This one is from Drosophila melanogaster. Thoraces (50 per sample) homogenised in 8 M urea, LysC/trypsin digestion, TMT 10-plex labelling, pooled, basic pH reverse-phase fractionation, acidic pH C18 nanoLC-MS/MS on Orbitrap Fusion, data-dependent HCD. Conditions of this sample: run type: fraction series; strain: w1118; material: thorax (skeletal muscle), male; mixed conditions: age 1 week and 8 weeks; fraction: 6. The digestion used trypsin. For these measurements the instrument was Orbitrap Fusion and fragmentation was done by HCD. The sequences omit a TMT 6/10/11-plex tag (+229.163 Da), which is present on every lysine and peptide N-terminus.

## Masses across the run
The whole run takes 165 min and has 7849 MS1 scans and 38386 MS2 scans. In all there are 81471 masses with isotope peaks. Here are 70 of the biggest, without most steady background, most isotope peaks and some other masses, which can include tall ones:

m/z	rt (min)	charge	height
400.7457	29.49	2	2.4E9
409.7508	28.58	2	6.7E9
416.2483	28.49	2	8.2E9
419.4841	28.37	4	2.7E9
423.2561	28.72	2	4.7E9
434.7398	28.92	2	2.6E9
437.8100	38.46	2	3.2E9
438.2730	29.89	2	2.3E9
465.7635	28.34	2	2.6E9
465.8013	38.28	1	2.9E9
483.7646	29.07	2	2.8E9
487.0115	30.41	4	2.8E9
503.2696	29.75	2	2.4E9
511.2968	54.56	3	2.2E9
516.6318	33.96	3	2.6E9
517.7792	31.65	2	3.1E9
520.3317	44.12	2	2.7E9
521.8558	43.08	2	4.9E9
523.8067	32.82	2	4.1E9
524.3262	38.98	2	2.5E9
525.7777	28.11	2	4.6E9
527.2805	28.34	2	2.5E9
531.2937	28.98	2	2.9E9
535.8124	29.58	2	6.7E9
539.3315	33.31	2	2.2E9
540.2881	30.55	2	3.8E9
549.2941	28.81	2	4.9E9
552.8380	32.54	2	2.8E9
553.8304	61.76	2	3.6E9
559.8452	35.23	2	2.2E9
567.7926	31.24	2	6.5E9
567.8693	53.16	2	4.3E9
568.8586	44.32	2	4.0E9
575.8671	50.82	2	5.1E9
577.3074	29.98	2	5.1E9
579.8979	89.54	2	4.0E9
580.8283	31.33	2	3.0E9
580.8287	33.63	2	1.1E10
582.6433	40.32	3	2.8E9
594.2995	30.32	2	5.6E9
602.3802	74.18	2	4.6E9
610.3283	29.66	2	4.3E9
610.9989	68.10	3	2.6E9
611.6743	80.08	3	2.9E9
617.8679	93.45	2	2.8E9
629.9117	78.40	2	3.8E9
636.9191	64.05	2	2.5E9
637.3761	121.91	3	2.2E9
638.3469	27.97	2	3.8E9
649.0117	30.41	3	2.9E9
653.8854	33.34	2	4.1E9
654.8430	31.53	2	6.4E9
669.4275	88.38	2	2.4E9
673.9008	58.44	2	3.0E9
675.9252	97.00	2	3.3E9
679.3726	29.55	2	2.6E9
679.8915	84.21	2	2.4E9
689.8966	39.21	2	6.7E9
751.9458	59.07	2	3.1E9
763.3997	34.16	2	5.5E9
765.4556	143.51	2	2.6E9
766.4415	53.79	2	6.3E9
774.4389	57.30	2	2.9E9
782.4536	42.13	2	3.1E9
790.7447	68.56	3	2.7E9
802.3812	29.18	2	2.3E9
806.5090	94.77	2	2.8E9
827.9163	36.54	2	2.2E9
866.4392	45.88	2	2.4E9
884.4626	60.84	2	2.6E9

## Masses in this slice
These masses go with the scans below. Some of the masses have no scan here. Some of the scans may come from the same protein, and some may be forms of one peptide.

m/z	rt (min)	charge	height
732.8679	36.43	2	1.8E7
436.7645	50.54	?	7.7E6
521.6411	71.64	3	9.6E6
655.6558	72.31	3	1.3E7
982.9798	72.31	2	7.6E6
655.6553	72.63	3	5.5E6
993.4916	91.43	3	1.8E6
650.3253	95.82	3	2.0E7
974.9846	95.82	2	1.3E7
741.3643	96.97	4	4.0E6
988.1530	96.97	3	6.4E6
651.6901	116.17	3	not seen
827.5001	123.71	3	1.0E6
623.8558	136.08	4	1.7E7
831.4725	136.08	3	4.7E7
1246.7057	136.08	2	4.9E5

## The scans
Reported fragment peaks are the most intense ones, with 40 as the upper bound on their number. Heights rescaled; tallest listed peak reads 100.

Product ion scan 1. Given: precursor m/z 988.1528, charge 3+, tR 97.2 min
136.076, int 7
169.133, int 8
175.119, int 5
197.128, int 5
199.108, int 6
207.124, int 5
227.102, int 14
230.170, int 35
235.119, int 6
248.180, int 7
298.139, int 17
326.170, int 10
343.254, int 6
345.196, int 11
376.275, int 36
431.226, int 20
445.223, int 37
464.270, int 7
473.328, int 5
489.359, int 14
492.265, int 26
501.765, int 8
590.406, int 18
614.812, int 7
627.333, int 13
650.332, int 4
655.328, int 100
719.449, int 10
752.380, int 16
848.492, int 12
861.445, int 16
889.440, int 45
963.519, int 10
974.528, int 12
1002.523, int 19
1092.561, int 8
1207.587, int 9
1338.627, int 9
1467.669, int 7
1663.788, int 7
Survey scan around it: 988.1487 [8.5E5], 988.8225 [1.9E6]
Peptide matches: {"DFYPHLPEAPVEMDEDEETIK": 0.99}
Source protein: Menage a trois, isoform A (metro, A1Z8G0)
Explained peaks: 136.076: imm(Y), 169.133: int. PV-CO, 197.128: int. PV, 199.108: int. PE-CO, 207.124: int. PH-CO, 227.102: int. PE, 230.170: whole tag, 235.119: int. PH, 298.139: int. PEA, 326.170: int. PVE, 345.196: b1, 376.275: y1, 445.223: b5^2, 464.270: a2, 489.359: y2, 492.265: b2, 501.765: b6^2, 590.406: y3, 614.812: b8^2, 627.333: a3, 650.332: b9^2, 655.328: b3, 719.449: y4, 752.380: b4, 848.492: y5, 861.445: a5, 889.440: b5, 963.519: y6, 974.528: a6, 1002.523: b6, 1092.561: y7, 1207.587: y8, 1338.627: y9, 1467.669: y10, 1663.788: y12

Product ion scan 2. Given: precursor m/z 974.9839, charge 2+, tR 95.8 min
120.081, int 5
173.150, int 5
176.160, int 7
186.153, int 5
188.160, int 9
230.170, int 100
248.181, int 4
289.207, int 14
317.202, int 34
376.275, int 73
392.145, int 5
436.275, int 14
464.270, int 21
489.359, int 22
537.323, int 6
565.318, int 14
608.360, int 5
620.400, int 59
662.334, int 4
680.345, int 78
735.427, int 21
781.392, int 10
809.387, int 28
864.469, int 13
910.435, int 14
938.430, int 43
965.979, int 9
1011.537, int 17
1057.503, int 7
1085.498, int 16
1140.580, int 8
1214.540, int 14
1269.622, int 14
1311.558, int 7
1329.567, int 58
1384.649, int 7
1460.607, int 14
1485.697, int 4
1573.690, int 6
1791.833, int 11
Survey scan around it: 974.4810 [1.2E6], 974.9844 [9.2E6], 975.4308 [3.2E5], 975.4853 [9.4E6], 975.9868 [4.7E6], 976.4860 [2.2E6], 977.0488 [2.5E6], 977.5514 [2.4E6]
Peptide matches: {"SFTDEEFEDMIK": 0.99}
Source protein: Menage a trois, isoform A (metro, A1Z8G0)
Explained peaks: 120.081: imm(F), 230.170: whole tag, 289.207: a1, 317.202: b1, 376.275: y1, 392.145: int. FED, 436.275: a2, 464.270: b2, 489.359: y2, 537.323: a3, 565.318: b3, 620.400: y3, 662.334: b4-H2O, 680.345: b4, 735.427: y4, 781.392: a5, 809.387: b5, 864.469: y5, 910.435: a6, 938.430: b6, 965.979: parent-H2O^2, 1011.537: y6, 1057.503: a7, 1085.498: b7, 1140.580: y7, 1214.540: b8, 1269.622: y8, 1311.558: b9-H2O, 1329.567: b9, 1384.649: y9, 1460.607: b10, 1485.697: y10, 1573.690: b11

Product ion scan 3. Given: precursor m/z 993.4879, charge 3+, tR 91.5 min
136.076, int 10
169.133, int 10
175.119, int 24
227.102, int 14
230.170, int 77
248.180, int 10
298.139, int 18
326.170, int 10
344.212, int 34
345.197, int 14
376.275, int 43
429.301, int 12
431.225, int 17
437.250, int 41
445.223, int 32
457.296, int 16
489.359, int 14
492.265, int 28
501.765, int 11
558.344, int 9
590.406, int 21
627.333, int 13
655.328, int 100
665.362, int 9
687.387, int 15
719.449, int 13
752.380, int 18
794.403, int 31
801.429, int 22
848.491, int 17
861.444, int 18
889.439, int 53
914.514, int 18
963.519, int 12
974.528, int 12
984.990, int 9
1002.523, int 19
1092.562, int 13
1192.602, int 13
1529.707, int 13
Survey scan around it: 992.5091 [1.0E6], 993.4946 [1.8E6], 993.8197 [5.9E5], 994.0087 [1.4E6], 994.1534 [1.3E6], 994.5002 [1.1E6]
Relative to scan 1, this peptide measures about 16.01 Da heavier. Recurring here: that scan's b6^2, y1, y2, y3, y4, y5, y6 and y7.
Peptide matches: {"DFYPHLPEAPVEM(ox)DEDEETIK": 0.99}
Source protein: Menage a trois, isoform A (metro, A1Z8G0)
Explained peaks: 136.076: imm(Y), 227.102: int. PE, 230.170: whole tag, 298.139: int. PEA, 326.170: int. PVE, 345.197: b1, 376.275: y1, 445.223: b5^2, 489.359: y2, 492.265: b2, 501.765: b6^2, 590.406: y3, 627.333: a3, 655.328: b3, 719.449: y4, 752.380: b4, 848.491: y5, 861.444: a5, 889.439: b5, 963.519: y6, 974.528: a6, 1002.523: b6, 1092.562: y7
Probably mixed in: NITENIYDEIDYVR (2+, m/z 993.50): 175.119: y1, 437.250: y3, 457.296: b2, 558.344: b3, 665.362: y5, 687.387: b4, 794.403: y6, 801.429: b5, 914.514: b6, 1192.602: b8, 1529.707: y12

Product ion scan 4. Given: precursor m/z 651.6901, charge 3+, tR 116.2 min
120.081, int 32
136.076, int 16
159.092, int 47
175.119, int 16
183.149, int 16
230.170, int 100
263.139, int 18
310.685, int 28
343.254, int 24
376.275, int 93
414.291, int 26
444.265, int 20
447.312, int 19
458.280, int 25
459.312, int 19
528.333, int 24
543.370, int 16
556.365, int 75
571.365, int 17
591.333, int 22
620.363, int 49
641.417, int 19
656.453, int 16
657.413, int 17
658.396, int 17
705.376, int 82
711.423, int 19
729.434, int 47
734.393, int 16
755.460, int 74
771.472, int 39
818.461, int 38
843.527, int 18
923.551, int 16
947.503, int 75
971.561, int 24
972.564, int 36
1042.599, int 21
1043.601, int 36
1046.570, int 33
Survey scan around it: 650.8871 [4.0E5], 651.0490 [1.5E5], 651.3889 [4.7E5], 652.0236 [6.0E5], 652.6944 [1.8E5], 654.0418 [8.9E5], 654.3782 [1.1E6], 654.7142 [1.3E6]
Peptide matches: {"DVFNIEVWTPM(ox)K": 0.99}
Source protein: Apolipoprotein lipid transfer particle (Apoltp, Q7KTG2)
Explained peaks: 120.081: imm(F), 159.092: imm(W), 230.170: whole tag, 310.685: y3^2, 376.275: y1, 444.265: b2, 459.312: y2-CH4SO, 556.365: y3-CH4SO, 591.333: b3, 620.363: y3, 657.413: y4-CH4SO, 705.376: b4, 818.461: b5, 947.503: b6, 1046.570: b7

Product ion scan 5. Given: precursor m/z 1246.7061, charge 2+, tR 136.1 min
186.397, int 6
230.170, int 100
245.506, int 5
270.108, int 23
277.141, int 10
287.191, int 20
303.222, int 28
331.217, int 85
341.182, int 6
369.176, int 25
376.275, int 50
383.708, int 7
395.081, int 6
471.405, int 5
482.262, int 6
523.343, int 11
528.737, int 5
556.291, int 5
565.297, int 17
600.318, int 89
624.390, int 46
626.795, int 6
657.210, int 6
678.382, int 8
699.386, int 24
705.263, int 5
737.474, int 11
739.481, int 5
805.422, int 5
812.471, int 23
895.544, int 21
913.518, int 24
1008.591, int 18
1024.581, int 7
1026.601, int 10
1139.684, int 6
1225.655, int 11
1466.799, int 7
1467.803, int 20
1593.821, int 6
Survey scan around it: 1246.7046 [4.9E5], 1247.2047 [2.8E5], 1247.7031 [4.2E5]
Peptide matches: {"TPGDVLTILQNSEGTITFK": 0.99}
Source protein: Menage a trois, isoform A (metro, A1Z8G0)
Explained peaks: 230.170: whole tag, 270.108: int. PGD, 303.222: a1, 331.217: b1, 369.176: int. PGDV, 376.275: y1, 482.262: int. PGDVL, 523.343: y2, 600.318: b4, 624.390: y3, 699.386: b5, 737.474: y4, 812.471: b6, 895.544: y6, 913.518: b7, 1008.591: b8-H2O, 1024.581: y7, 1026.601: b8, 1139.684: b9, 1225.655: y9, 1466.799: y11

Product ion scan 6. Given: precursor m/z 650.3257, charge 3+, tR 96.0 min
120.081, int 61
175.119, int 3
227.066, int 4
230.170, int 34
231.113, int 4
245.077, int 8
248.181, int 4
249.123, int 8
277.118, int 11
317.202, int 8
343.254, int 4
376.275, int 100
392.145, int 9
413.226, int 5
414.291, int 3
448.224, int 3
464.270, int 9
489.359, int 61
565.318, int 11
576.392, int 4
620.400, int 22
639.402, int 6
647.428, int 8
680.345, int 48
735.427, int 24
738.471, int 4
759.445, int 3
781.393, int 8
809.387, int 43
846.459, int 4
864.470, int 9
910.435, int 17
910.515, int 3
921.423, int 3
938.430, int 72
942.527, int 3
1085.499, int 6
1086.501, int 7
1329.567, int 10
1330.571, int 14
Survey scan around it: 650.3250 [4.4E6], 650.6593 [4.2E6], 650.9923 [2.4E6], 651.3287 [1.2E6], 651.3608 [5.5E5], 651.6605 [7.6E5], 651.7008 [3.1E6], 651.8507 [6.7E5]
The same neutral mass as scan 2, at another charge and at about the same time. The peaks in common include scan 2's b6, b7, b9, y1, y2, y3, y4 and y5.
Peptide matches: {"SFTDEEFEDMIK": 0.99}
Source protein: Menage a trois, isoform A (metro, A1Z8G0)
Explained peaks: 120.081: imm(F), 227.066: int. DE-H2O, 230.170: whole tag, 231.113: int. FT-H2O, 245.077: int. DE, 249.123: int. FT, 277.118: int. EF, 317.202: b1, 376.275: y1, 392.145: int. FED, 464.270: b2, 489.359: y2, 565.318: b3, 620.400: y3, 680.345: b4, 735.427: y4, 781.393: a5, 809.387: b5, 846.459: y5-H2O, 864.470: y5, 910.435: a6, 938.430: b6, 1085.499: b7, 1086.501: b7 isotope, 1329.567: b9, 1330.571: b9 isotope

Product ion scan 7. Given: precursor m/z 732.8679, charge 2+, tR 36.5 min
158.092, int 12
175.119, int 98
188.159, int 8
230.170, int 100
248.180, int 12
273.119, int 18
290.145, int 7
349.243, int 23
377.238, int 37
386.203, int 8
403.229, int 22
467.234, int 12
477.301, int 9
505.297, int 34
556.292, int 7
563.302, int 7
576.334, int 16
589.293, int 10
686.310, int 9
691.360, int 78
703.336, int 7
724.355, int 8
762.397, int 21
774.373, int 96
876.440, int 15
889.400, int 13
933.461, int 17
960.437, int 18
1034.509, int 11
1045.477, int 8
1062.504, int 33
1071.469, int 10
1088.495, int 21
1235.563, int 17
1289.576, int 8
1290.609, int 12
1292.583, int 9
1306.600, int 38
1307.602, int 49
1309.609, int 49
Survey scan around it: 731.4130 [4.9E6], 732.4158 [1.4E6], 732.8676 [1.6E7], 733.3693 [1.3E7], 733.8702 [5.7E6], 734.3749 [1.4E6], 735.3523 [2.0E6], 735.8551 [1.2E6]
Peptide matches: {"FQADANGEIDR": 0.99}
Source protein: Laminin subunit gamma-1 (LanB2, P15215)
Explained peaks: 158.092: y1-NH3, 175.119: y1, 230.170: whole tag, 273.119: y2-NH3, 290.145: y2, 349.243: a1, 377.238: b1, 386.203: y3-NH3, 403.229: y3, 477.301: a2, 505.297: b2, 576.334: b3, 589.293: y5, 686.310: y6-NH3, 691.360: b4, 703.336: y6, 724.355: parent-NH3^2, 762.397: b5, 774.373: y7, 876.440: b6, 889.400: y8, 933.461: b7, 960.437: y9, 1034.509: a8, 1045.477: b8-NH3, 1062.504: b8, 1071.469: y10-NH3, 1088.495: y10, 1290.609: b10

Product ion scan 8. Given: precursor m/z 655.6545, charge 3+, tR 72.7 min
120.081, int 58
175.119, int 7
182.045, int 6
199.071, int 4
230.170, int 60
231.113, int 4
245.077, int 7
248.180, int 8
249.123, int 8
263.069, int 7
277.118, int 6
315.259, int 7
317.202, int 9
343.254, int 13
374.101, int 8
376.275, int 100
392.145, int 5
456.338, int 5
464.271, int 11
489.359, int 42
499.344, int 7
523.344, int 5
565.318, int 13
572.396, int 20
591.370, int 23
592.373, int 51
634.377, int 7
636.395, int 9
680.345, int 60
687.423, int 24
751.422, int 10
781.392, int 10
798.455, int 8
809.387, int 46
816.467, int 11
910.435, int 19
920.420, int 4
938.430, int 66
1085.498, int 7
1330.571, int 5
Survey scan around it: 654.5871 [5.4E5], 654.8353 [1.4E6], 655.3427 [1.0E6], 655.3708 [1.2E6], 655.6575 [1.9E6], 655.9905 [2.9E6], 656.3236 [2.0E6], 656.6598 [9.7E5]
Relative to scan 6, the neutral mass is about 15.99 Da heavier. Recurring here: that scan's b2, b3, b4, b5, b6, b7, y1 and y2. Moved by the same mass: scan 6's y3 to 636.395, y4 to 751.422.
Peptide matches: {"SFTDEEFEDM(ox)IK": 0.99}
Source protein: Menage a trois, isoform A (metro, A1Z8G0)
Explained peaks: 120.081: imm(F), 230.170: whole tag, 231.113: int. FT-H2O, 245.077: int. DE, 249.123: int. FT, 263.069: int. DM(ox), 277.118: int. EF, 317.202: b1, 376.275: y1, 392.145: int. FED, 464.271: b2, 489.359: y2, 565.318: b3, 572.396: y3-CH4SO, 636.395: y3, 680.345: b4, 687.423: y4-CH4SO, 751.422: y4, 781.392: a5, 809.387: b5, 816.467: y5-CH4SO, 910.435: a6, 920.420: b6-H2O, 938.430: b6, 1085.498: b7

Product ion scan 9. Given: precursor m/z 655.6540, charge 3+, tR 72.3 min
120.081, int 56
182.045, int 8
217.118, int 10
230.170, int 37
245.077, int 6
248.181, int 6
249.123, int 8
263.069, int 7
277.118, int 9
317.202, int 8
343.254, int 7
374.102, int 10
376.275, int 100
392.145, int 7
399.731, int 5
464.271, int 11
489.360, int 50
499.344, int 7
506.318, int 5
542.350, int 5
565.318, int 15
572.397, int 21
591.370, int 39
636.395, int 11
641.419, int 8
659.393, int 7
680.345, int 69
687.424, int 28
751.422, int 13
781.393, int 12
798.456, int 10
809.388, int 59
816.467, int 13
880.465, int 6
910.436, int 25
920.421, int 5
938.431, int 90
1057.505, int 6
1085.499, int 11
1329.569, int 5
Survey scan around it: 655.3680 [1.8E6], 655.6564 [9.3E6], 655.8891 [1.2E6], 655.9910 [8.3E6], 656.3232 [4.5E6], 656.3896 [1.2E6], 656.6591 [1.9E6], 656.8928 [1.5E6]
Same precursor as scan 8 and at about the same time. The peaks in common include scan 8's b4, b5, b6, b7, y1, y2, y3 and y4.
Peptide matches: {"SFTDEEFEDM(ox)IK": 0.99}
Source protein: Menage a trois, isoform A (metro, A1Z8G0)
Explained peaks: 120.081: imm(F), 230.170: whole tag, 245.077: int. DE, 249.123: int. FT, 263.069: int. DM(ox), 277.118: int. EF, 317.202: b1, 376.275: y1, 392.145: int. FED, 464.271: b2, 489.360: y2, 565.318: b3, 572.397: y3-CH4SO, 636.395: y3, 680.345: b4, 687.424: y4-CH4SO, 751.422: y4, 781.393: a5, 809.388: b5, 816.467: y5-CH4SO, 880.465: y5, 910.436: a6, 920.421: b6-H2O, 938.431: b6, 1057.505: a7, 1085.499: b7, 1329.569: b9

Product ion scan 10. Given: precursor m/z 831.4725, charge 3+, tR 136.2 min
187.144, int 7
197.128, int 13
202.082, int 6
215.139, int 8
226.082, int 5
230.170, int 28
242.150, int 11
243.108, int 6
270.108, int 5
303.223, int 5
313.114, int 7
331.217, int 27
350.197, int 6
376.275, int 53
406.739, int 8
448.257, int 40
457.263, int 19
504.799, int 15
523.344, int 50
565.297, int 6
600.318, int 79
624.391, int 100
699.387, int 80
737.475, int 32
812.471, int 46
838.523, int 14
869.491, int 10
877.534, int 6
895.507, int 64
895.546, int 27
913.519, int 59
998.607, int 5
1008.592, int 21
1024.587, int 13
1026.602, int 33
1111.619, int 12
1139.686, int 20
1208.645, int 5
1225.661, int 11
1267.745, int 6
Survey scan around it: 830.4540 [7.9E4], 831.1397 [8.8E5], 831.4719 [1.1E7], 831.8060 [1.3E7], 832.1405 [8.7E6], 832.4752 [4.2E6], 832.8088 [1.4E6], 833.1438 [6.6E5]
The same neutral mass as scan 5, in a different charge state and at about the same time. Shared peaks include that scan's b9, y1, y2, y3, y4, y6, y7 and y9.
Peptide matches: {"TPGDVLTILQNSEGTITFK": 0.99}
Source protein: Menage a trois, isoform A (metro, A1Z8G0)
Explained peaks: 187.144: int. LT-CO, 197.128: int. LT-H2O, 202.082: int. NS, 215.139: int. LT, 230.170: whole tag, 242.150: int. LQ, 243.108: int. QN, 270.108: int. PGD, 303.223: a1, 331.217: b1, 376.275: y1, 523.344: y2, 600.318: b4, 624.391: y3, 699.387: b5, 737.475: y4, 812.471: b6, 838.523: y5, 877.534: y6-H2O, 895.507: b7-H2O, 895.546: y6, 913.519: b7, 998.607: a8, 1008.592: b8-H2O, 1024.587: y7, 1026.602: b8, 1111.619: y8, 1139.686: b9, 1208.645: y9-NH3, 1225.661: y9, 1267.745: b10

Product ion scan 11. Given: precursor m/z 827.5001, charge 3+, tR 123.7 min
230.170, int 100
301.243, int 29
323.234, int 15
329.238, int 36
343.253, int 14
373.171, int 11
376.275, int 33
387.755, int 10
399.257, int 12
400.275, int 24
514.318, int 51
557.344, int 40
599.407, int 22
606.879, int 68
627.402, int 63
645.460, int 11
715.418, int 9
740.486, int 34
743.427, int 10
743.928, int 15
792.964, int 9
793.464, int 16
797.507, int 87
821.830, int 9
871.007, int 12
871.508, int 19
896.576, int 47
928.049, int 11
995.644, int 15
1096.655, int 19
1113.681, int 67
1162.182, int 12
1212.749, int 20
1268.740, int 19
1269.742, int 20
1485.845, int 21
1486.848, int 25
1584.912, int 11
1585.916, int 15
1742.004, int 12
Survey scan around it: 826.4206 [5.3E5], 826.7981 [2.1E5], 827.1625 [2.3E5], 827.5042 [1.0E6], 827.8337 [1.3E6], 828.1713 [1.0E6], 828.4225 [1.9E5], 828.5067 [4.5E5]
Peptide matches: {"VANLLGVVGTDVPIEEIRK": 0.99}
Source protein: Stolid, isoform H (stol, X2J9Z3)
Explained peaks: 230.170: whole tag, 301.243: a1, 323.234: y3^2, 329.238: b1, 373.171: int. VGTD, 376.275: y1, 387.755: y4^2, 400.275: b2, 514.318: b3, 557.344: y7^2, 599.407: a4, 606.879: y8^2, 627.402: b4, 645.460: y3, 740.486: b5, 743.427: y11^2, 743.928: y11^2 isotope, 792.964: y12^2, 793.464: y12^2 isotope, 797.507: b6, 821.830: parent-NH3^3, 871.007: y14^2, 871.508: y14^2 isotope, 896.576: b7, 995.644: b8, 1096.655: y7-NH3, 1113.681: y7, 1212.749: y8, 1268.740: b11, 1269.742: b11 isotope, 1485.845: y11, 1486.848: y11 isotope, 1584.912: y12, 1585.916: y12 isotope

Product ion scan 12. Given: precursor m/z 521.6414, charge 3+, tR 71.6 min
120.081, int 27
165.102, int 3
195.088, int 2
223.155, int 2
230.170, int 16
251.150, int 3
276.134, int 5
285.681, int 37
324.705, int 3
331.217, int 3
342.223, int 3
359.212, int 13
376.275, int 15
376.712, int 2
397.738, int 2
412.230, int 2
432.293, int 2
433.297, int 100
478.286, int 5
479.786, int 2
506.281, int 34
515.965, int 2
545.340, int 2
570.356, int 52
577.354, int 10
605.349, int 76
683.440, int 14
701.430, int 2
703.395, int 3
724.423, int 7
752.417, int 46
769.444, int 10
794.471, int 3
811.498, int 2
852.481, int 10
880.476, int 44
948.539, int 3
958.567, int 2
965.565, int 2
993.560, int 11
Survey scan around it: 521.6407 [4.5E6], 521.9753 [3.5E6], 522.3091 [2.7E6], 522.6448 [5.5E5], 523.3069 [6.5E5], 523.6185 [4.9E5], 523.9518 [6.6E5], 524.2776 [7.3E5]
Peptide matches: {"EFVFQLHGK": 0.99}
Source protein: Apolipoprotein lipid transfer particle (Apoltp, Q7KTG2)
Explained peaks: 120.081: imm(F), 195.088: int. HG, 223.155: int. LH-CO, 230.170: whole tag, 251.150: int. LH, 276.134: int. FQ, 285.681: y3^2, 331.217: a1, 342.223: y4^2, 359.212: b1, 376.275: y1, 397.738: y5-NH3^2, 433.297: y2, 478.286: a2, 479.786: y6^2, 506.281: b2, 515.965: parent-NH3^3, 570.356: y3, 577.354: a3, 605.349: b3, 683.440: y4, 724.423: a4, 752.417: b4, 794.471: y5-NH3, 811.498: y5, 852.481: a5, 880.476: b5, 958.567: y6, 965.565: a6, 993.560: b6

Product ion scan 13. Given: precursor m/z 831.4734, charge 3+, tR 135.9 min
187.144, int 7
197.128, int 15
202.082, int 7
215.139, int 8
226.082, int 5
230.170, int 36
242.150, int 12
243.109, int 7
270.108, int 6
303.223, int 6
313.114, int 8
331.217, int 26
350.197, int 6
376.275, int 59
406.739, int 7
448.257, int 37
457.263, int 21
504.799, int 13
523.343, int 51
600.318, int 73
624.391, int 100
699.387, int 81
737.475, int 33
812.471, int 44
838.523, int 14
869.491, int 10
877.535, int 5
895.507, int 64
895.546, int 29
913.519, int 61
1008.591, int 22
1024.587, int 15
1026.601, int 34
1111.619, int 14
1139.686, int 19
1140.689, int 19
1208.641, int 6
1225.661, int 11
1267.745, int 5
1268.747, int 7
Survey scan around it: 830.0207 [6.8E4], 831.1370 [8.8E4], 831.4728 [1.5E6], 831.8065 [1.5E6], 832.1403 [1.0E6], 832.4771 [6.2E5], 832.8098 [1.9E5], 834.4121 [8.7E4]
Same neutral mass as scan 5, at another charge and at about the same time. Shared peaks include that scan's b9, y1, y2, y3, y4, y6, y7 and y9.
Peptide matches: {"TPGDVLTILQNSEGTITFK": 0.99}
Source protein: Menage a trois, isoform A (metro, A1Z8G0)
Explained peaks: 187.144: int. LT-CO, 197.128: int. LT-H2O, 202.082: int. NS, 215.139: int. LT, 230.170: whole tag, 242.150: int. LQ, 243.109: int. QN, 270.108: int. PGD, 303.223: a1, 331.217: b1, 376.275: y1, 523.343: y2, 600.318: b4, 624.391: y3, 699.387: b5, 737.475: y4, 812.471: b6, 838.523: y5, 877.535: y6-H2O, 895.507: b7-H2O, 895.546: y6, 913.519: b7, 1008.591: b8-H2O, 1024.587: y7, 1026.601: b8, 1111.619: y8, 1139.686: b9, 1140.689: b9 isotope, 1208.641: y9-NH3, 1225.661: y9, 1267.745: b10, 1268.747: b10 isotope

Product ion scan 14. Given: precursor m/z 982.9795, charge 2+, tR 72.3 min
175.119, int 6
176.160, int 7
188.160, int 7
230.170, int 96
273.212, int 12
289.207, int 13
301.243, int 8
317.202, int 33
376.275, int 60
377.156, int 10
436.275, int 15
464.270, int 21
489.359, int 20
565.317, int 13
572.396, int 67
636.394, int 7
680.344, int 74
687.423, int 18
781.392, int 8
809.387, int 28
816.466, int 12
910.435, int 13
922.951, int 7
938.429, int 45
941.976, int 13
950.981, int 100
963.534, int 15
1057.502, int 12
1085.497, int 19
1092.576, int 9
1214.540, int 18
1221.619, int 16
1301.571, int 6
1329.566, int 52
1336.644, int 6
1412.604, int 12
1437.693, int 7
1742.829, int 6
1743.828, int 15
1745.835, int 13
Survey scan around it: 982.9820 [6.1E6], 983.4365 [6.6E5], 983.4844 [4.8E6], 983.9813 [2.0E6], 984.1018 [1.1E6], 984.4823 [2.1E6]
Same neutral mass as scan 8, at another charge and at about the same time. Shared peaks include scan 8's b3, b4, b5, b6, b7, y1, y2 and y3.
Peptide matches: {"SFTDEEFEDM(ox)IK": 0.99}
Source protein: Menage a trois, isoform A (metro, A1Z8G0)
Explained peaks: 230.170: whole tag, 289.207: a1, 317.202: b1, 376.275: y1, 436.275: a2, 464.270: b2, 489.359: y2, 565.317: b3, 572.396: y3-CH4SO, 636.394: y3, 680.344: b4, 687.423: y4-CH4SO, 781.392: a5, 809.387: b5, 816.466: y5-CH4SO, 910.435: a6, 938.429: b6, 950.981: parent-CH4SO^2, 963.534: y6-CH4SO, 1057.502: a7, 1085.497: b7, 1092.576: y7-CH4SO, 1214.540: b8, 1221.619: y8-CH4SO, 1301.571: a9, 1329.566: b9, 1336.644: y9-CH4SO, 1412.604: b10-CH4SO, 1437.693: y10-CH4SO

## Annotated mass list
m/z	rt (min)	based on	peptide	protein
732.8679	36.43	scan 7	FQADANGEIDR	LanB2
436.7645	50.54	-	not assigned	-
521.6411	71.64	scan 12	EFVFQLHGK	Apoltp
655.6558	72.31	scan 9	SFTDEEFEDM(ox)IK	metro
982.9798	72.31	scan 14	SFTDEEFEDM(ox)IK	metro
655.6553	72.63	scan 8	SFTDEEFEDM(ox)IK	metro
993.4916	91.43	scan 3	DFYPHLPEAPVEM(ox)DEDEETIK	metro
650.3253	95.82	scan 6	SFTDEEFEDMIK	metro
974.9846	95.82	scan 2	SFTDEEFEDMIK	metro
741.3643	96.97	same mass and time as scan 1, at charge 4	DFYPHLPEAPVEMDEDEETIK	metro
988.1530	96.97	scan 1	DFYPHLPEAPVEMDEDEETIK	metro
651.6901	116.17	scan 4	DVFNIEVWTPM(ox)K	Apoltp
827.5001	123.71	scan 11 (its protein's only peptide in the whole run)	VANLLGVVGTDVPIEEIRK	stol (rests on one peptide)
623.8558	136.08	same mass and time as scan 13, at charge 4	TPGDVLTILQNSEGTITFK	metro
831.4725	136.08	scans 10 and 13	TPGDVLTILQNSEGTITFK	metro
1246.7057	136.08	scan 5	TPGDVLTILQNSEGTITFK	metro

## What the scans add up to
- Scans 1, 2, 3, 5, 6, 8, 9, 10, 13 and 14: 3 peptides of Menage a trois, isoform A (metro, A1Z8G0). These scans cover residues 120-140, 209-227 and 535-546 of its 595 residues.
- Scans 4 and 12: 2 peptides of Apolipoprotein lipid transfer particle (Apoltp, Q7KTG2). These scans cover residues 1975-1983 and 2333-2344 of its 4333 residues.